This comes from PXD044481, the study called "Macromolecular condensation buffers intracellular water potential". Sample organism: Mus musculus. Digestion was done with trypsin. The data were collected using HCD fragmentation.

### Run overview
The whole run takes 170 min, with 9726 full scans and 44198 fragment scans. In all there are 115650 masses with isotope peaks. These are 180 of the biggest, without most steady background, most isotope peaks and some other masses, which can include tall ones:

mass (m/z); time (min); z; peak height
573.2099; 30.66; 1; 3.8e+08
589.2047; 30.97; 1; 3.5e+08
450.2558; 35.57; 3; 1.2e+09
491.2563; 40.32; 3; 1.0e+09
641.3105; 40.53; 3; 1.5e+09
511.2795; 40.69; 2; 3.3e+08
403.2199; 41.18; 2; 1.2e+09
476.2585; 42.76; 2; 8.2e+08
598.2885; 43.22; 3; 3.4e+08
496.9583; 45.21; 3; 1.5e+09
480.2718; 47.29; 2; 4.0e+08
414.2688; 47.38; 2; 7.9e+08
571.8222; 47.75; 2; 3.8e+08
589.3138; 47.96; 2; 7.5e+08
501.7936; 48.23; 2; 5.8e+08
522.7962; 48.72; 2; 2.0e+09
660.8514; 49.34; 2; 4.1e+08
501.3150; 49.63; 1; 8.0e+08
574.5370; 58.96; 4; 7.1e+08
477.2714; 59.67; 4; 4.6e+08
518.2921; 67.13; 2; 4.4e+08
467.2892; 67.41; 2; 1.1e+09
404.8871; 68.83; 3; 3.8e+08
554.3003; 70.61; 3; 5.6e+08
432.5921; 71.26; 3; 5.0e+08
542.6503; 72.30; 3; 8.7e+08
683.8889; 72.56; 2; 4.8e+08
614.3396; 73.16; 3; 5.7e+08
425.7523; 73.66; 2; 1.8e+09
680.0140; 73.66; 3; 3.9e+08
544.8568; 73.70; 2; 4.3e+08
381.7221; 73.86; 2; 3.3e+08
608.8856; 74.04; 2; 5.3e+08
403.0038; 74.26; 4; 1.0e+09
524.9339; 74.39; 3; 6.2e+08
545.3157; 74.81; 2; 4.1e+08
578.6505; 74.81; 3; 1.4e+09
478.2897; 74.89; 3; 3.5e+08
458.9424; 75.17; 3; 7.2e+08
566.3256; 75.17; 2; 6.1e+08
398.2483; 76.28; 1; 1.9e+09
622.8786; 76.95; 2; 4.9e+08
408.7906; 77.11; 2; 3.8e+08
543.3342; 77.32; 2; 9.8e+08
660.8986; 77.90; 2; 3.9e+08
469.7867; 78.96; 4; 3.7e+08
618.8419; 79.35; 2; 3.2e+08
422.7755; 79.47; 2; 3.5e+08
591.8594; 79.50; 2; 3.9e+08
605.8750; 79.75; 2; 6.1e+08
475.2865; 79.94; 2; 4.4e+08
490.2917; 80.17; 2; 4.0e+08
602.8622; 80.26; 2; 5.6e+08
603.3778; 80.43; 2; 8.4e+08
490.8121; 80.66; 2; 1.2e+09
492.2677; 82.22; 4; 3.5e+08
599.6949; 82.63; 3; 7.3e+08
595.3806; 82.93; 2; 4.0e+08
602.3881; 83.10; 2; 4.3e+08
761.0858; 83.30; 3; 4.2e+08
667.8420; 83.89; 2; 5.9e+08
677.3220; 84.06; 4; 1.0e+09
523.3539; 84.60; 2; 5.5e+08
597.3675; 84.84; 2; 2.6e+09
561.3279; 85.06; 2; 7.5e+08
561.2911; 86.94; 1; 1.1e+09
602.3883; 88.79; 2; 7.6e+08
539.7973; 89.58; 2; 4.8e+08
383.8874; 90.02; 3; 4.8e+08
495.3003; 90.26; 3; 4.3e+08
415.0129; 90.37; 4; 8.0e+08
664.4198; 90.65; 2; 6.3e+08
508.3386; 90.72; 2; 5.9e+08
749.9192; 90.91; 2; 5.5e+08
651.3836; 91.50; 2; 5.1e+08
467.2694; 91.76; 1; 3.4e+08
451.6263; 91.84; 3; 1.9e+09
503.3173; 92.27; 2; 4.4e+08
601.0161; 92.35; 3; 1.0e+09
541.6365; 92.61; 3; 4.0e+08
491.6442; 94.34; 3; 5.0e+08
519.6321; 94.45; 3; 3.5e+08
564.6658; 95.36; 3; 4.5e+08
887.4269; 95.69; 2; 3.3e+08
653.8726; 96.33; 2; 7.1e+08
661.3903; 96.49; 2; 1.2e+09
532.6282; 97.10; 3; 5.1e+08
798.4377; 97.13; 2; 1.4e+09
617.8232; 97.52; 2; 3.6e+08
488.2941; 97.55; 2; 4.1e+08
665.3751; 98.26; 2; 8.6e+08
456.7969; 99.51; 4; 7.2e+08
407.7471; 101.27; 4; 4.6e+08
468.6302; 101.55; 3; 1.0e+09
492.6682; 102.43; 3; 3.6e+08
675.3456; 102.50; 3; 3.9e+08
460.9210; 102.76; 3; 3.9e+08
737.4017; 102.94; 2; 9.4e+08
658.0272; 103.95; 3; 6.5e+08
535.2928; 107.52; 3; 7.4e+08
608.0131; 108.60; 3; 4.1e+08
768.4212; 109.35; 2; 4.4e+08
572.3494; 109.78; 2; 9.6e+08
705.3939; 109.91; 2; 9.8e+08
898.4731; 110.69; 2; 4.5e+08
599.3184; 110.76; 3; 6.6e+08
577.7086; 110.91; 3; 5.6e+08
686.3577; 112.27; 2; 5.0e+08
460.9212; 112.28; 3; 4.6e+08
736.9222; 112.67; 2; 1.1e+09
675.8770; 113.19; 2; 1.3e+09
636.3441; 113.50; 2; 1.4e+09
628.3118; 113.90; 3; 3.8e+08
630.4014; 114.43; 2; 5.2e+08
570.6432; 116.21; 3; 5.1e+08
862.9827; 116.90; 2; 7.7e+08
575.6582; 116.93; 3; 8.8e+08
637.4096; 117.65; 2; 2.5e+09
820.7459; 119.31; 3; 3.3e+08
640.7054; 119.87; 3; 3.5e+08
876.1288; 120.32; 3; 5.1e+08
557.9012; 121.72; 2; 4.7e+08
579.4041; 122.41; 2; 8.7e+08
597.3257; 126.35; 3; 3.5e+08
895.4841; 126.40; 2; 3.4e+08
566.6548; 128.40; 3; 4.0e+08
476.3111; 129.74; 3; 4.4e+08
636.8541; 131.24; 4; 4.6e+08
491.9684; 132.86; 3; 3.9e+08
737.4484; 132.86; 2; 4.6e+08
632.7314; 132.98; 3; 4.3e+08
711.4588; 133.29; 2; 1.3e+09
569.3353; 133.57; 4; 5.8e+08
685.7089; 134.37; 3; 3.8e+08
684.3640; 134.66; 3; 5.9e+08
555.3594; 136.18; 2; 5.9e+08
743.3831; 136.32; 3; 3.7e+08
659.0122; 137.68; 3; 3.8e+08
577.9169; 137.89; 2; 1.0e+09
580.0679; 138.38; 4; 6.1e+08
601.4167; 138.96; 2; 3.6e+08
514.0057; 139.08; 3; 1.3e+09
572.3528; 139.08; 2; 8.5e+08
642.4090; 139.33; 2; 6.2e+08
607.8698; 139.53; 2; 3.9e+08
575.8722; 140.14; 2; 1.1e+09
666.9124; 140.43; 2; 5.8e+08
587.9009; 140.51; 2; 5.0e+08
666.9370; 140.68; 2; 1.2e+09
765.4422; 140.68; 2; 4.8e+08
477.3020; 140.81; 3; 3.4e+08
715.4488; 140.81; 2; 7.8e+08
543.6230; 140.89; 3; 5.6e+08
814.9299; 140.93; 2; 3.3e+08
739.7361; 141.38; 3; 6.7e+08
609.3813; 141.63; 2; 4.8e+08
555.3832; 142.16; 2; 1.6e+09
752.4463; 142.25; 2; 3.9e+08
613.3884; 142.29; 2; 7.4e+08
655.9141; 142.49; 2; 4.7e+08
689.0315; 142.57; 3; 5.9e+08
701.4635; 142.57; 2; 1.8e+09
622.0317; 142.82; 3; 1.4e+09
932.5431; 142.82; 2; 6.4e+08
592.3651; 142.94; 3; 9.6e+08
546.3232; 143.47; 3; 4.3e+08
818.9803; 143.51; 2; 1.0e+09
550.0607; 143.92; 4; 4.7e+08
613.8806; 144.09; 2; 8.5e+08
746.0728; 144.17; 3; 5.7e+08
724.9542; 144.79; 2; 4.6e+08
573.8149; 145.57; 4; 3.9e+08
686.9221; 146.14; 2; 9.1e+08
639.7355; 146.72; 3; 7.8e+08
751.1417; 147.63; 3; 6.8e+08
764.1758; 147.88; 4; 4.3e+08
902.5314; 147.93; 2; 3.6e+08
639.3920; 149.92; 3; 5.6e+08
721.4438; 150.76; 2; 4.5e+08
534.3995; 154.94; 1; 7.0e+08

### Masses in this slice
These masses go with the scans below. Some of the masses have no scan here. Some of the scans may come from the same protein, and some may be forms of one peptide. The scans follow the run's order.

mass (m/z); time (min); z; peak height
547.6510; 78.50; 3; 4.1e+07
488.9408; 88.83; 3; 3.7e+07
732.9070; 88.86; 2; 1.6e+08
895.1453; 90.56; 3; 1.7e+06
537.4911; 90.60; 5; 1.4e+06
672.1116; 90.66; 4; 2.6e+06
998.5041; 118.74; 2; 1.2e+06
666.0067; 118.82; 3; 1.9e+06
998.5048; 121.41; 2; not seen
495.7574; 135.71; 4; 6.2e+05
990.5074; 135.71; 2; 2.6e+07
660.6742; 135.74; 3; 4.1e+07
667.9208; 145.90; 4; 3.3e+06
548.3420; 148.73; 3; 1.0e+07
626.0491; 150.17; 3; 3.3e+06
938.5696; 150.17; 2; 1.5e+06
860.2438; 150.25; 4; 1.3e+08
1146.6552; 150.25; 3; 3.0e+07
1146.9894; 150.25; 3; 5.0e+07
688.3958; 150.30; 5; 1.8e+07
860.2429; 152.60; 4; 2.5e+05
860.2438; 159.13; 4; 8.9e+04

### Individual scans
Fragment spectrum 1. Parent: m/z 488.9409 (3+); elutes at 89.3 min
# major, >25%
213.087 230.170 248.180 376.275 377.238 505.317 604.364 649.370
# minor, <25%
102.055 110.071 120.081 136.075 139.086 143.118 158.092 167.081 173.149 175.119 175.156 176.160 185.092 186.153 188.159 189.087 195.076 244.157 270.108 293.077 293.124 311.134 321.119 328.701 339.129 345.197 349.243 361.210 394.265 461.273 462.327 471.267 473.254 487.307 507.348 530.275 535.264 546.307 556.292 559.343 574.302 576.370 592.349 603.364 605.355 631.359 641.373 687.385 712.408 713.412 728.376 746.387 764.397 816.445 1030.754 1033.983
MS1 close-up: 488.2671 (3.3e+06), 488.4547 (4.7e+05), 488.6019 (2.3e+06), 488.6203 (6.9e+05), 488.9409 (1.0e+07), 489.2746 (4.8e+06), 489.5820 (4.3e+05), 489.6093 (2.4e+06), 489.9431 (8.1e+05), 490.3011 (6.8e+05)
Match: [TMT6plex]-FLNPDGSEK[TMT6plex]
Est. probability: 99%
Protein: Prostacyclin synthase (Ptgis, O35074)
Matched peaks: immonium E at 102.055, immonium F at 120.081, PD-CO internal at 185.092, PD internal at 213.087, intact tag at 230.170, y2-H2O 2+ at 244.157, PDG internal at 270.108, a1 at 349.243, y1 at 376.275, b1 at 377.238, a2 at 462.327, y2-H2O at 487.307, y2 at 505.317, a3 at 576.370, y3 at 592.349, b3 at 604.364, y4-H2O at 631.359, y4 at 649.370, y5-H2O at 746.387, y5 at 764.397, b5 at 816.445

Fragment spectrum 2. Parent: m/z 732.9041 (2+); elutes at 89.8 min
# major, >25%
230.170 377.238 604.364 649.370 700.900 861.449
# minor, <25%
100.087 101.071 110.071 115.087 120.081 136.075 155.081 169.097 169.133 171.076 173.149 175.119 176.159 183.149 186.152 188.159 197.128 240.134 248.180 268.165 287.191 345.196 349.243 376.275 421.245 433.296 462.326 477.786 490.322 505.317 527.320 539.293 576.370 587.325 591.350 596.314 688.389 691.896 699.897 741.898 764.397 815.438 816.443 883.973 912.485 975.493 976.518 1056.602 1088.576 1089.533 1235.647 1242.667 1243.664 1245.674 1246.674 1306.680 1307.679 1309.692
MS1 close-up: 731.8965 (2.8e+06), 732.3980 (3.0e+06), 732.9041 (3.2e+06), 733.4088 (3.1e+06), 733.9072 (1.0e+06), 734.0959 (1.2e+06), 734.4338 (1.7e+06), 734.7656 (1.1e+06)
The same neutral mass as scan 1, in a different charge state. Shared peaks include scan 1's b1, b3, b5, y1, y2, y4 and y5.
Match: [TMT6plex]-FLNPDGSEK[TMT6plex]
Est. probability: 99%
Protein: Prostacyclin synthase (Ptgis, O35074)
Matched peaks: immonium F at 120.081, intact tag at 230.170, a1 at 349.243, y1 at 376.275, b1 at 377.238, a2 at 462.326, b2 at 490.322, y2 at 505.317, a3 at 576.370, b3 at 604.364, y4 at 649.370, y5 at 764.397, b5 at 816.443, y6 at 861.449, y7 at 975.493, y8 at 1088.576, b8 at 1089.533

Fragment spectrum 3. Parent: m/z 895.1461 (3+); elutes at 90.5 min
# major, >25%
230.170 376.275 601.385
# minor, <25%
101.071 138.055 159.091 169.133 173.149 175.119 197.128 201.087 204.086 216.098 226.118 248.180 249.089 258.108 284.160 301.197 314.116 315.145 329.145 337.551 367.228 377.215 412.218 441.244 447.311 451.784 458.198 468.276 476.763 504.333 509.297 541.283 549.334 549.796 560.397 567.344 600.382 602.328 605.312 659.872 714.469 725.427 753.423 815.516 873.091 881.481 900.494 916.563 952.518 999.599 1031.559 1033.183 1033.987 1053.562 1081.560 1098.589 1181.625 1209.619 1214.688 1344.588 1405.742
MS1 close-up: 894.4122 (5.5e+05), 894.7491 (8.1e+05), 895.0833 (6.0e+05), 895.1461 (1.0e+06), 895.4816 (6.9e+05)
Match: [TMT6plex]-HTVWQAEQPVSQM[Oxidation]TTLPQK[TMT6plex]
Est. probability: 99%
Protein: Prostacyclin synthase (Ptgis, O35074)
Matched peaks: immonium Q at 101.071, immonium W at 159.091, PV-CO internal at 169.133, PV internal at 197.128, AE internal at 201.087, SQ internal at 216.098, QP internal at 226.118, intact tag at 230.170, M[Oxidation]T internal at 249.089, EQ internal at 258.108, PVS internal at 284.160, y3 2+ at 301.197, WQ internal at 315.145, QAE internal at 329.145, b1 at 367.228, y1 at 376.275, b4 2+ at 377.215, QPVS internal at 412.218, b5 2+ at 441.244, b2 at 468.276, b6 2+ at 476.763, y2 at 504.333, b7 2+ at 541.283, b3-H2O at 549.334, b3 at 567.344, y3 at 601.385, b8 2+ at 605.312, y4 at 714.469, a4 at 725.427, b4 at 753.423, y5 at 815.516, b5 at 881.481, y6 at 916.563, b6 at 952.518, y7-CH4SO at 999.599, a7 at 1053.562, b7 at 1081.560, a8 at 1181.625, b8 at 1209.619, y9-CH4SO at 1214.688, b10 at 1405.742

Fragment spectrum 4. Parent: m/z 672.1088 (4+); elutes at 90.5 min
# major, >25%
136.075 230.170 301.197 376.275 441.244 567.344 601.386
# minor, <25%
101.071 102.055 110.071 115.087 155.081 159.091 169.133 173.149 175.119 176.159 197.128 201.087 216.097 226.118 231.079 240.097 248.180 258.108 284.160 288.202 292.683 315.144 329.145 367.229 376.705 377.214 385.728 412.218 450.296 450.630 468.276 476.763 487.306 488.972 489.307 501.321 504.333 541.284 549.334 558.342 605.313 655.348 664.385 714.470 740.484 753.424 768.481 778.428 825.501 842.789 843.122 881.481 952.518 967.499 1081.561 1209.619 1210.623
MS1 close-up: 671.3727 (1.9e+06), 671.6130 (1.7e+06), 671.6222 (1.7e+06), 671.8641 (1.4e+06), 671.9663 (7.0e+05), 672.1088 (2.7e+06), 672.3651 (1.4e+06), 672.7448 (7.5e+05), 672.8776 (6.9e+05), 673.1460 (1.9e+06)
Match: [TMT6plex]-HTVWQAEQPVSQ[Deamidated]M[Oxidation]TTLPQK[TMT6plex] with an M+1 precursor
Est. probability: 60%
Other contenders: [TMT6plex]-HTVWQAEQPVSQM[Oxidation]TTLPQK[TMT6plex] with an M+2 precursor 20%
Protein: Prostacyclin synthase (Ptgis, O35074)
Matched peaks under the best match: immonium Q at 101.071, immonium E at 102.055, immonium H at 110.071, immonium W at 159.091, PV-CO internal at 169.133, PV internal at 197.128, AE internal at 201.087, QP internal at 226.118, intact tag at 230.170, EQ-H2O internal at 240.097, EQ internal at 258.108, PVS internal at 284.160, y3-NH3 2+ at 292.683, y3 2+ at 301.197, WQ internal at 315.144, QAE internal at 329.145, b1 at 367.229, y1 at 376.275, b4 2+ at 377.214, QPVS internal at 412.218, b5 2+ at 441.244, b2 at 468.276, b6 2+ at 476.763, y2-NH3 at 487.306, y2 at 504.333, b7 2+ at 541.284, b3-H2O at 549.334, b3 at 567.344, y3 at 601.386, b8 2+ at 605.313, y4 at 714.470, b4 at 753.424, b5 at 881.481, b6 at 952.518, b7 at 1081.561, b8 at 1209.619, b8 isotope at 1210.623

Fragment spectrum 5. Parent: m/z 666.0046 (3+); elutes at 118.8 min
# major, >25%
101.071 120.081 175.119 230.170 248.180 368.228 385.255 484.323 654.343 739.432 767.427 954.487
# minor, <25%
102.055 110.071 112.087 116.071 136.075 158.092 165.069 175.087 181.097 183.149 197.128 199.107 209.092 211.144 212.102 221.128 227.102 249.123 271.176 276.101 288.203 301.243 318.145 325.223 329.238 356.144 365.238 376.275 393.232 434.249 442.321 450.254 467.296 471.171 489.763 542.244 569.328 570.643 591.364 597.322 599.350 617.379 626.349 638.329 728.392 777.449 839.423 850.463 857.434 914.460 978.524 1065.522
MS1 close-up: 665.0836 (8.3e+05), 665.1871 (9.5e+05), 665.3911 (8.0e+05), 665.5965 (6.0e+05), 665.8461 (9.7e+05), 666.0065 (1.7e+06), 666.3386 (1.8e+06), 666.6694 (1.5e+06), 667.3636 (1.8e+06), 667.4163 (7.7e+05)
Match: [TMT6plex]-YGFGLM[Oxidation]QPEEDVPIR
Est. probability: 99%
Protein: Prostacyclin synthase (Ptgis, O35074)
Matched peaks: immonium Q at 101.071, immonium E at 102.055, immonium R-NH3 at 112.087, immonium F at 120.081, immonium Y at 136.075, y1-NH3 at 158.092, y1 at 175.119, PI-CO internal at 183.149, VP internal at 197.128, PE-CO internal at 199.107, PE-H2O internal at 209.092, PI internal at 211.144, PE internal at 227.102, intact tag at 230.170, y2-NH3 at 271.176, M[Oxidation]Q internal at 276.101, y2 at 288.203, GLM[Oxidation] internal at 318.145, PEE internal at 356.144, a1 at 365.238, y3-NH3 at 368.228, y3 at 385.255, b1 at 393.232, b2 at 450.254, y4-NH3 at 467.296, PEED internal at 471.171, y4 at 484.323, a3 at 569.328, b3 at 597.322, y5 at 599.350, a4 at 626.349, b4 at 654.343, y6 at 728.392, a5 at 739.432, b5 at 767.427, y7-H2O at 839.423, b6-CH4SO at 850.463, y7 at 857.434, b6 at 914.460, y8 at 954.487, b7-CH4SO at 978.524, y9-NH3 at 1065.522

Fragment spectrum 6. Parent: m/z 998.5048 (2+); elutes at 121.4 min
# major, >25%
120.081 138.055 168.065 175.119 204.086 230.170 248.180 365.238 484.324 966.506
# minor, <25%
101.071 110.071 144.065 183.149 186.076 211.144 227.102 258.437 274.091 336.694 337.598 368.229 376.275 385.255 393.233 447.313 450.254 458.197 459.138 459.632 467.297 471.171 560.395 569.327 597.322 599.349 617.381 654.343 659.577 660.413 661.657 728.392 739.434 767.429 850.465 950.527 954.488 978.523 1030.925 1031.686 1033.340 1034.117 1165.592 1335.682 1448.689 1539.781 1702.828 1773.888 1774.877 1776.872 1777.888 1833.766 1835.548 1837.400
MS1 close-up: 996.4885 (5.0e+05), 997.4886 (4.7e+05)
The same neutral mass as scan 5, at another charge, but 3 min later. Shared peaks include scan 5's b4, b5, y1, y3, y4, y5, y6 and y8.
Match: [TMT6plex]-YGFGLM[Oxidation]QPEEDVPIR
Est. probability: 99%
Protein: Prostacyclin synthase (Ptgis, O35074)
Matched peaks: immonium Q at 101.071, immonium F at 120.081, y1 at 175.119, intact tag at 230.170, a1 at 365.238, y3-NH3 at 368.229, y3 at 385.255, b1 at 393.233, b2 at 450.254, y4-NH3 at 467.297, PEED internal at 471.171, y4 at 484.324, a3 at 569.327, b3 at 597.322, y5 at 599.349, b4 at 654.343, y6 at 728.392, a5 at 739.434, b5 at 767.429, b6-CH4SO at 850.465, y8 at 954.488, precursor-CH4SO 2+ at 966.506, b7-CH4SO at 978.523, y12-CH4SO at 1335.682, b11-CH4SO at 1448.689, y14-CH4SO at 1539.781

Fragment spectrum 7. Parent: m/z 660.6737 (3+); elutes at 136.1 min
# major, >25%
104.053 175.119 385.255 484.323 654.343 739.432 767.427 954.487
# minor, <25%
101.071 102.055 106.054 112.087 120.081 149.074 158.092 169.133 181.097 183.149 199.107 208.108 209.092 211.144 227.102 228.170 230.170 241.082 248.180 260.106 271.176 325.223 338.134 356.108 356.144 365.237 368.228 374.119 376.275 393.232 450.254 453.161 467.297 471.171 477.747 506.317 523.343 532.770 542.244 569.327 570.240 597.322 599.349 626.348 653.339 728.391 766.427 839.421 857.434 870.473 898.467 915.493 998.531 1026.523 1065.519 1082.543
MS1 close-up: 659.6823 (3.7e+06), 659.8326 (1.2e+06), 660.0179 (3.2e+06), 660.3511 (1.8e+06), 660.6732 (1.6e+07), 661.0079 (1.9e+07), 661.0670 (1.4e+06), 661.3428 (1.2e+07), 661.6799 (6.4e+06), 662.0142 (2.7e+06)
Relative to scan 5, the neutral mass is about 15.99 Da lighter. The peaks in common include scan 5's b5, y1, y3, y4, y5, y6, y7 and y8. Moved by the same mass: scan 5's b6 to 898.467.
Match: [TMT6plex]-YGFGLMQPEEDVPIR
Est. probability: 99%
Protein: Prostacyclin synthase (Ptgis, O35074)
Matched peaks: immonium Q at 101.071, immonium E at 102.055, immonium M at 104.053, immonium R-NH3 at 112.087, immonium F at 120.081, y1-NH3 at 158.092, y1 at 175.119, PI-CO internal at 183.149, PE-CO internal at 199.107, PE-H2O internal at 209.092, PI internal at 211.144, PE internal at 227.102, intact tag at 230.170, MQ internal at 260.106, y2-NH3 at 271.176, PEE-H2O internal at 338.134, EED-H2O internal at 356.108, PEE internal at 356.144, a1 at 365.237, y3-NH3 at 368.228, EED internal at 374.119, y3 at 385.255, b1 at 393.232, b2 at 450.254, y4-NH3 at 467.297, PEED internal at 471.171, y8 2+ at 477.747, y4 at 484.323, y9-H2O 2+ at 532.770, a3 at 569.327, PEEDV internal at 570.240, b3 at 597.322, y5 at 599.349, a4 at 626.348, b4 at 654.343, y6 at 728.391, a5 at 739.432, b5 at 767.427, y7-H2O at 839.421, y7 at 857.434, a6 at 870.473, b6 at 898.467, y8 at 954.487, a7 at 998.531, b7 at 1026.523, y9-NH3 at 1065.519, y9 at 1082.543

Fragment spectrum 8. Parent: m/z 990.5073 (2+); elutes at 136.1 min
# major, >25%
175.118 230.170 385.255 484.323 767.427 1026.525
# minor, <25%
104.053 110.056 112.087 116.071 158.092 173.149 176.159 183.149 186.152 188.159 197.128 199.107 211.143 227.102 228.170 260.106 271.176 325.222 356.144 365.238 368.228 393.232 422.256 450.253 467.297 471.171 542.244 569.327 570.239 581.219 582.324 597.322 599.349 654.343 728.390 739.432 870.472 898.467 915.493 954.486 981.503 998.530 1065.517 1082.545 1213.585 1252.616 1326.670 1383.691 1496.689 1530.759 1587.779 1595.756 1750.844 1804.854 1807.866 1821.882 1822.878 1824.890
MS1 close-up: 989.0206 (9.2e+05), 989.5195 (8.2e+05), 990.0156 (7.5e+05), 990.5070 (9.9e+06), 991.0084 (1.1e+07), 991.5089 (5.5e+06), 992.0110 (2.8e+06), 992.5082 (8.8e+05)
Same neutral mass as scan 7, in a different charge state and at about the same time. Shared peaks include that scan's b7, y1, y3, y4, y5, y6, y8 and y9.
Match: [TMT6plex]-YGFGLMQPEEDVPIR
Est. probability: 99%
Protein: Prostacyclin synthase (Ptgis, O35074)
Matched peaks: immonium M at 104.053, immonium R-NH3 at 112.087, y1-NH3 at 158.092, y1 at 175.118, PI-CO internal at 183.149, VP internal at 197.128, PE-CO internal at 199.107, PI internal at 211.143, PE internal at 227.102, intact tag at 230.170, MQ internal at 260.106, y2-NH3 at 271.176, PEE internal at 356.144, a1 at 365.238, y3-NH3 at 368.228, y3 at 385.255, b1 at 393.232, a2 at 422.256, b2 at 450.253, y4-NH3 at 467.297, PEED internal at 471.171, y4 at 484.323, a3 at 569.327, PEEDV internal at 570.239, y5-NH3 at 582.324, b3 at 597.322, y5 at 599.349, b4 at 654.343, y6 at 728.390, a5 at 739.432, b5 at 767.427, a6 at 870.472, b6 at 898.467, y8 at 954.486, precursor-H2O 2+ at 981.503, a7 at 998.530, b7 at 1026.525, y9-NH3 at 1065.517, y9 at 1082.545, y10 at 1213.585, b9 at 1252.616, y11 at 1326.670, y12 at 1383.691, b11 at 1496.689, y13 at 1530.759, y14 at 1587.779, b12 at 1595.756

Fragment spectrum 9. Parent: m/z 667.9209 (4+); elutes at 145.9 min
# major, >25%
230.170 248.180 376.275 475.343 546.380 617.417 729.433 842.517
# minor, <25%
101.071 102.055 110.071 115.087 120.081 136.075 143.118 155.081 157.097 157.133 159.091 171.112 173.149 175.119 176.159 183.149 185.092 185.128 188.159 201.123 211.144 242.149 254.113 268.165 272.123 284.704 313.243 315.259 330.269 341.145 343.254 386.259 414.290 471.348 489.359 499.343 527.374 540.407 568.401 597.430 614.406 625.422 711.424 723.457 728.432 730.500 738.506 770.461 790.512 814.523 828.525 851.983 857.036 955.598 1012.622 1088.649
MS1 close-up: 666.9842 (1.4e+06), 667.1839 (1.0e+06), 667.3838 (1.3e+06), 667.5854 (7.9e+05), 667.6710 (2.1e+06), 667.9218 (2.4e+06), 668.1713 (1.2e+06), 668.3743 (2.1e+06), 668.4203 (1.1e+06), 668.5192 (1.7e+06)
Match: [TMT6plex]-LALSDLLGPLK[TMT6plex]PSSSLAAVK[TMT6plex] with an M+1 precursor
Est. probability: 99%
Protein: U3 small nucleolar RNA-associated protein 14 homolog A (Utp14a, Q640M1)
Matched peaks: LG-CO internal at 143.118, GP internal at 155.081, PS-CO internal at 157.097, AL-CO internal at 157.133, LG internal at 171.112, PL-CO internal at 183.149, PS internal at 185.092, AL internal at 185.128, LS internal at 201.123, PL internal at 211.144, intact tag at 230.170, AAV internal at 242.149, PSS-H2O internal at 254.113, LGP internal at 268.165, PSS internal at 272.123, a1 at 315.259, b1 at 343.254, y1 at 376.275, b2 at 414.290, LK[TMT6plex] internal at 471.348, y2 at 475.343, b3 at 527.374, y3 at 546.380, PLK[TMT6plex] internal at 568.401, b4 at 614.406, y4 at 617.417, GPLK[TMT6plex] internal at 625.422, b5-H2O at 711.424, y10 2+ at 723.457, b5 at 729.433, y5 at 730.500, b11 2+ at 790.512, a6 at 814.523, y12 2+ at 828.525, b6 at 842.517, y13 2+ at 857.036, b7 at 955.598, b8 at 1012.622, y9 at 1088.649

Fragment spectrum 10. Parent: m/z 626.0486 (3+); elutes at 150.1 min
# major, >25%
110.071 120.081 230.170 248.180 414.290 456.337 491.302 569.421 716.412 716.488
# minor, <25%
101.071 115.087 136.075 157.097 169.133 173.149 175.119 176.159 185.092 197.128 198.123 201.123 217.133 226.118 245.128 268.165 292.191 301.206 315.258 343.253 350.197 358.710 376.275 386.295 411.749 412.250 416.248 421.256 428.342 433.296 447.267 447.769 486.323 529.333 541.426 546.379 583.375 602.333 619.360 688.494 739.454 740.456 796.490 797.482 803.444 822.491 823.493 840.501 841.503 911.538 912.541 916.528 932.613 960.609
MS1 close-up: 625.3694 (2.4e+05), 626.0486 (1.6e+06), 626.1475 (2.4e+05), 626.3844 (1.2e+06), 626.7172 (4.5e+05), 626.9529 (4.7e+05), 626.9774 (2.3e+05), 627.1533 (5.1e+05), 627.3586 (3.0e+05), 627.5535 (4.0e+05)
Match: [TMT6plex]-LLLFPFLSPQK[TMT6plex]D
Est. probability: 99%
Protein: Prostacyclin synthase (Ptgis, O35074)
Matched peaks: immonium Q at 101.071, immonium F at 120.081, SP-CO internal at 157.097, SP internal at 185.092, PQ-CO internal at 198.123, LS internal at 201.123, FP-CO internal at 217.133, PQ internal at 226.118, intact tag at 230.170, FP internal at 245.128, a1 at 315.258, b1 at 343.253, y4-NH3 2+ at 350.197, y4 2+ at 358.710, a2 at 428.342, b2 at 456.337, QK[TMT6plex] internal at 486.323, y2 at 491.302, a3 at 541.426, b3 at 569.421, PQK[TMT6plex] internal at 583.375, y3-NH3 at 602.333, y3 at 619.360, a4 at 688.494, y4 at 716.412, b4 at 716.488, y5 at 803.444, y6 at 916.528, a6 at 932.613, b6 at 960.609

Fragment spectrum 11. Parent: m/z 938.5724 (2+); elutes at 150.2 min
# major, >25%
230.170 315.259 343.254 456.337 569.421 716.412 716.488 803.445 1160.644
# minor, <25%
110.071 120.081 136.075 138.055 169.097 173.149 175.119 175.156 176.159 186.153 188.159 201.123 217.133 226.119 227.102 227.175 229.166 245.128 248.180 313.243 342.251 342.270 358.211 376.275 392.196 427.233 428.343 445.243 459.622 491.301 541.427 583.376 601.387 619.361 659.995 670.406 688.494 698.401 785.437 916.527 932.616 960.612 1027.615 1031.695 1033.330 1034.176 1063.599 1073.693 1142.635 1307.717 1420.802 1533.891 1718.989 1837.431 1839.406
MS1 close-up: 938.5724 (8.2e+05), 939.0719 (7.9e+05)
The same neutral mass as scan 10, in a different charge state and at about the same time. Shared peaks include that scan's b3, b4, b6, y2, y3, y4, y5 and y6.
Match: [TMT6plex]-LLLFPFLSPQK[TMT6plex]D
Est. probability: 99%
Protein: Prostacyclin synthase (Ptgis, O35074)
Matched peaks: immonium F at 120.081, LS internal at 201.123, FP-CO internal at 217.133, PQ internal at 226.119, LL internal at 227.175, intact tag at 230.170, FP internal at 245.128, a1 at 315.259, b1 at 343.254, LFP internal at 358.211, FPF internal at 392.196, a2 at 428.343, PFLS internal at 445.243, b2 at 456.337, y2 at 491.301, a3 at 541.427, b3 at 569.421, PQK[TMT6plex] internal at 583.376, y3 at 619.361, SPQK[TMT6plex] internal at 670.406, a4 at 688.494, y4-H2O at 698.401, y4 at 716.412, b4 at 716.488, y5-H2O at 785.437, y5 at 803.445, y6 at 916.527, a6 at 932.616, b6 at 960.612, y7 at 1063.599, b7 at 1073.693, y8-H2O at 1142.635, y8 at 1160.644, y9 at 1307.717, y10 at 1420.802, y11 at 1533.891

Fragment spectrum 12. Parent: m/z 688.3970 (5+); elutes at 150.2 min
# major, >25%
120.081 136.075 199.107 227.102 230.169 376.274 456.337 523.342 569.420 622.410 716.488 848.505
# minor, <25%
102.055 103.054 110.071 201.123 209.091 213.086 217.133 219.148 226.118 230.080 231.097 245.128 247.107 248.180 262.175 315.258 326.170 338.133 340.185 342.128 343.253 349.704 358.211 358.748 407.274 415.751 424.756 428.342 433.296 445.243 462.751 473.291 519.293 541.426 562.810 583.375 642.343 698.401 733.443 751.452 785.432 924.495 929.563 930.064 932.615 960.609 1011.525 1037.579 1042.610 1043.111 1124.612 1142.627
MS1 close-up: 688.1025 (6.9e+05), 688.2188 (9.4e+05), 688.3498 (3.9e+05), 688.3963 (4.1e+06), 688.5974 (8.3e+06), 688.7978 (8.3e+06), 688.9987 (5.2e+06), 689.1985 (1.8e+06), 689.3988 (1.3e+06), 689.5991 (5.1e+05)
Compared with scan 11, the neutral mass is about 1561.82 Da heavier. Shared peaks include scan 11's b1, b2, b3, b4 and b6.
Match: [TMT6plex]-LLLFPFLSPQK[TMT6plex]DPEIYTEPEVFK[TMT6plex]
Est. probability: 99%
Protein: Prostacyclin synthase (Ptgis, O35074)
Matched peaks: immonium E at 102.055, immonium F at 120.081, immonium Y at 136.075, PE-CO internal at 199.107, LS internal at 201.123, PE-H2O internal at 209.091, DP internal at 213.086, FP-CO internal at 217.133, PQ internal at 226.118, PE internal at 227.102, intact tag at 230.169, TE internal at 231.097, FP internal at 245.128, y2 2+ at 262.175, a1 at 315.258, PEV internal at 326.170, PEI internal at 340.185, DPE internal at 342.128, b1 at 343.253, LFP internal at 358.211, y1 at 376.274, y5-H2O 2+ at 415.751, y5 2+ at 424.756, a2 at 428.342, PFLS internal at 445.243, b2 at 456.337, K[TMT6plex]D internal at 473.291, y2 at 523.342, a3 at 541.426, b3 at 569.420, PQK[TMT6plex] internal at 583.375, y3 at 622.410, PQK[TMT6plex]D internal at 698.401, b4 at 716.488, y4-H2O at 733.443, y4 at 751.452, y5 at 848.505, PQK[TMT6plex]DPE internal at 924.495, b12 2+ at 929.563, b12 2+ isotope at 930.064, a6 at 932.615, b6 at 960.609, b14 2+ at 1042.610, b14 2+ isotope at 1043.111

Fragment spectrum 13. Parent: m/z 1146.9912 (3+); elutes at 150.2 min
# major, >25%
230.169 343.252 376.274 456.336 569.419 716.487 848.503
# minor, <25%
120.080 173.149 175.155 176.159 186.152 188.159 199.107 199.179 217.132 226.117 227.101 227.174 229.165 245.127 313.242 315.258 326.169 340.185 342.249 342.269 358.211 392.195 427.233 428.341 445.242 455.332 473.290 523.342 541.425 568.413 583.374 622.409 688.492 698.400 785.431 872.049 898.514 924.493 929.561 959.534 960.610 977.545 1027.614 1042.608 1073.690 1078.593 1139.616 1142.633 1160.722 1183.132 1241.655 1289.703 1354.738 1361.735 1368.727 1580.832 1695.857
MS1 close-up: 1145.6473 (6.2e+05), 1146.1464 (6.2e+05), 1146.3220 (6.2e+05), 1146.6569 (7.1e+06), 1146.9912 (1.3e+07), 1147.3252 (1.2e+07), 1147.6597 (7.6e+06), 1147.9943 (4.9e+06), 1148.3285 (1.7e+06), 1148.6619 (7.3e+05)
Match: [TMT6plex]-LLLFPFLSPQK[TMT6plex]DPEIYTEPEVFK[TMT6plex] with an M+1 precursor
Est. probability: 99%
Protein: Prostacyclin synthase (Ptgis, O35074)
Matched peaks: immonium F at 120.080, PE-CO internal at 199.107, LL-CO internal at 199.179, FP-CO internal at 217.132, PQ internal at 226.117, PE internal at 227.101, LL internal at 227.174, intact tag at 230.169, FP internal at 245.127, a1 at 315.258, PEV internal at 326.169, PEI internal at 340.185, b1 at 343.252, LFP internal at 358.211, y1 at 376.274, FPF internal at 392.195, a2 at 428.341, PFLS internal at 445.242, b2 at 456.336, K[TMT6plex]D internal at 473.290, y2 at 523.342, a3 at 541.425, b3 at 569.419, PQK[TMT6plex] internal at 583.374, y3 at 622.409, a4 at 688.492, PQK[TMT6plex]D internal at 698.400, b4 at 716.487, y5 at 848.503, b11 2+ at 872.049, PQK[TMT6plex]DPE internal at 924.493, b12 2+ at 929.561, y6-H2O at 959.534, b6 at 960.610, y6 at 977.545, b14 2+ at 1042.608, b7 at 1073.690, y7 at 1078.593, y15 2+ at 1139.616, b8 at 1160.722, y16 2+ at 1183.132, y8 at 1241.655, y9 at 1354.738, y19 2+ at 1361.735, y11 at 1580.832, y12 at 1695.857

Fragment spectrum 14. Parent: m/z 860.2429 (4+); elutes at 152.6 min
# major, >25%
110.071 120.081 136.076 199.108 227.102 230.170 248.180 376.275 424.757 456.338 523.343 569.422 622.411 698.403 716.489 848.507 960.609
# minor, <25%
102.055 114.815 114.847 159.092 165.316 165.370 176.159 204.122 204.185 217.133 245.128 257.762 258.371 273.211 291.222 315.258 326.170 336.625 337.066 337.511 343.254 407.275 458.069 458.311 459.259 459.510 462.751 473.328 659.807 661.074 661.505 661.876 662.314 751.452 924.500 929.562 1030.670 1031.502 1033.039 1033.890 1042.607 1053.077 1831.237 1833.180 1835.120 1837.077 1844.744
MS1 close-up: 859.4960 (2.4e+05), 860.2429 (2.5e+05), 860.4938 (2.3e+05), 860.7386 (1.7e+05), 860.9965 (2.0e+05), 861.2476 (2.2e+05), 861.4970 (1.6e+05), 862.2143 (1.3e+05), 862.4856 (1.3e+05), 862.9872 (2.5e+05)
The same neutral mass as scan 12, at another charge, but 2 min later. The peaks in common include scan 12's b12 2+, b14 2+, y1, y2, y3, y4, y5 and y5 2+.
Match: [TMT6plex]-LLLFPFLSPQK[TMT6plex]DPEIYTEPEVFK[TMT6plex]
Est. probability: 99%
Protein: Prostacyclin synthase (Ptgis, O35074)
Matched peaks: immonium E at 102.055, immonium F at 120.081, immonium Y at 136.076, PE-CO internal at 199.108, FP-CO internal at 217.133, PE internal at 227.102, intact tag at 230.170, FP internal at 245.128, a1 at 315.258, PEV internal at 326.170, b1 at 343.254, y1 at 376.275, y5 2+ at 424.757, b2 at 456.338, y2 at 523.343, b3 at 569.422, y3 at 622.411, PQK[TMT6plex]D internal at 698.403, b4 at 716.489, y4 at 751.452, y5 at 848.507, PQK[TMT6plex]DPE internal at 924.500, b12 2+ at 929.562, b6 at 960.609, b14 2+ at 1042.607

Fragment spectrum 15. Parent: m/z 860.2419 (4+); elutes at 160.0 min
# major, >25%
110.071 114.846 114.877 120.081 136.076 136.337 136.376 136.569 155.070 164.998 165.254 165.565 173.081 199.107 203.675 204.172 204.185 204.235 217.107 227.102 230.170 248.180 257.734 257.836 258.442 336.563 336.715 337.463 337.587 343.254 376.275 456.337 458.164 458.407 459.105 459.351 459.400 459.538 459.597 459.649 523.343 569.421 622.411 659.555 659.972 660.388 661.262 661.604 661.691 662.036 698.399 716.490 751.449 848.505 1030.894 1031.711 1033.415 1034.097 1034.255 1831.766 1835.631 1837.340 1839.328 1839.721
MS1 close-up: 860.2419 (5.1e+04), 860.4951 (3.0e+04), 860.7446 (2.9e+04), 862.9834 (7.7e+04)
The same precursor as scan 14, but 7 min later. The peaks in common include scan 14's b2, b3, b4, y1, y2, y3, y4 and y5.
Match: [TMT6plex]-LLLFPFLSPQK[TMT6plex]DPEIYTEPEVFK[TMT6plex]
Est. probability: 90%
Protein: Prostacyclin synthase (Ptgis, O35074)
Matched peaks: immonium F at 120.081, immonium Y at 136.076, intact tag at 230.170, b1 at 343.254, y1 at 376.275, b2 at 456.337, y2 at 523.343, b3 at 569.421, y3 at 622.411, PQK[TMT6plex]D internal at 698.399, b4 at 716.490, y4 at 751.449, y5 at 848.505, b14-NH3 2+ at 1034.097

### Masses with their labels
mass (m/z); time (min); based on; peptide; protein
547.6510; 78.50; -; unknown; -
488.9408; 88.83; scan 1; [TMT6plex]-FLNPDGSEK[TMT6plex]; Ptgis
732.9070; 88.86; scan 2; [TMT6plex]-FLNPDGSEK[TMT6plex]; Ptgis
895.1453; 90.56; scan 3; [TMT6plex]-HTVWQAEQPVSQM[Oxidation]TTLPQK[TMT6plex]; Ptgis
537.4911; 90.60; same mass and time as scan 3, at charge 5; [TMT6plex]-HTVWQAEQPVSQM[Oxidation]TTLPQK[TMT6plex]; Ptgis
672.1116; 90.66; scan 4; [TMT6plex]-HTVWQAEQPVSQ[Deamidated]M[Oxidation]TTLPQK[TMT6plex] with an M+1 precursor (uncertain); Ptgis
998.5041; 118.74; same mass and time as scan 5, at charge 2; [TMT6plex]-YGFGLM[Oxidation]QPEEDVPIR; Ptgis
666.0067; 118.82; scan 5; [TMT6plex]-YGFGLM[Oxidation]QPEEDVPIR; Ptgis
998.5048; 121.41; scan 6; [TMT6plex]-YGFGLM[Oxidation]QPEEDVPIR; Ptgis
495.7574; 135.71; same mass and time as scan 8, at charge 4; [TMT6plex]-YGFGLMQPEEDVPIR; Ptgis
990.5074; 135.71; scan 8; [TMT6plex]-YGFGLMQPEEDVPIR; Ptgis
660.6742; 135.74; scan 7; [TMT6plex]-YGFGLMQPEEDVPIR; Ptgis
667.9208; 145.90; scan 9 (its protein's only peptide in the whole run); [TMT6plex]-LALSDLLGPLK[TMT6plex]PSSSLAAVK[TMT6plex] with an M+1 precursor; Utp14a (rests on one peptide)
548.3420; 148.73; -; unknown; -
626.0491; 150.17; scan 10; [TMT6plex]-LLLFPFLSPQK[TMT6plex]D; Ptgis
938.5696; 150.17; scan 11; [TMT6plex]-LLLFPFLSPQK[TMT6plex]D; Ptgis
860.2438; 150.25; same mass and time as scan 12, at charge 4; [TMT6plex]-LLLFPFLSPQK[TMT6plex]DPEIYTEPEVFK[TMT6plex]; Ptgis
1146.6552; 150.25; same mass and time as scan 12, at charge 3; [TMT6plex]-LLLFPFLSPQK[TMT6plex]DPEIYTEPEVFK[TMT6plex]; Ptgis
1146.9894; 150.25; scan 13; [TMT6plex]-LLLFPFLSPQK[TMT6plex]DPEIYTEPEVFK[TMT6plex] with an M+1 precursor; Ptgis
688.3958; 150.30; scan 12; [TMT6plex]-LLLFPFLSPQK[TMT6plex]DPEIYTEPEVFK[TMT6plex]; Ptgis
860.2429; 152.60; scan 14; [TMT6plex]-LLLFPFLSPQK[TMT6plex]DPEIYTEPEVFK[TMT6plex]; Ptgis
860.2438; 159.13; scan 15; [TMT6plex]-LLLFPFLSPQK[TMT6plex]DPEIYTEPEVFK[TMT6plex]; Ptgis

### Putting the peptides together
- Scans 1, 2, 3, 4, 5, 6, 7, 8, 10, 11, 12, 13, 14 and 15: 5 peptides of Prostacyclin synthase (Ptgis, O35074). These scans cover residues 316-334, 384-406, 410-418 and 482-496 of its 501 residues.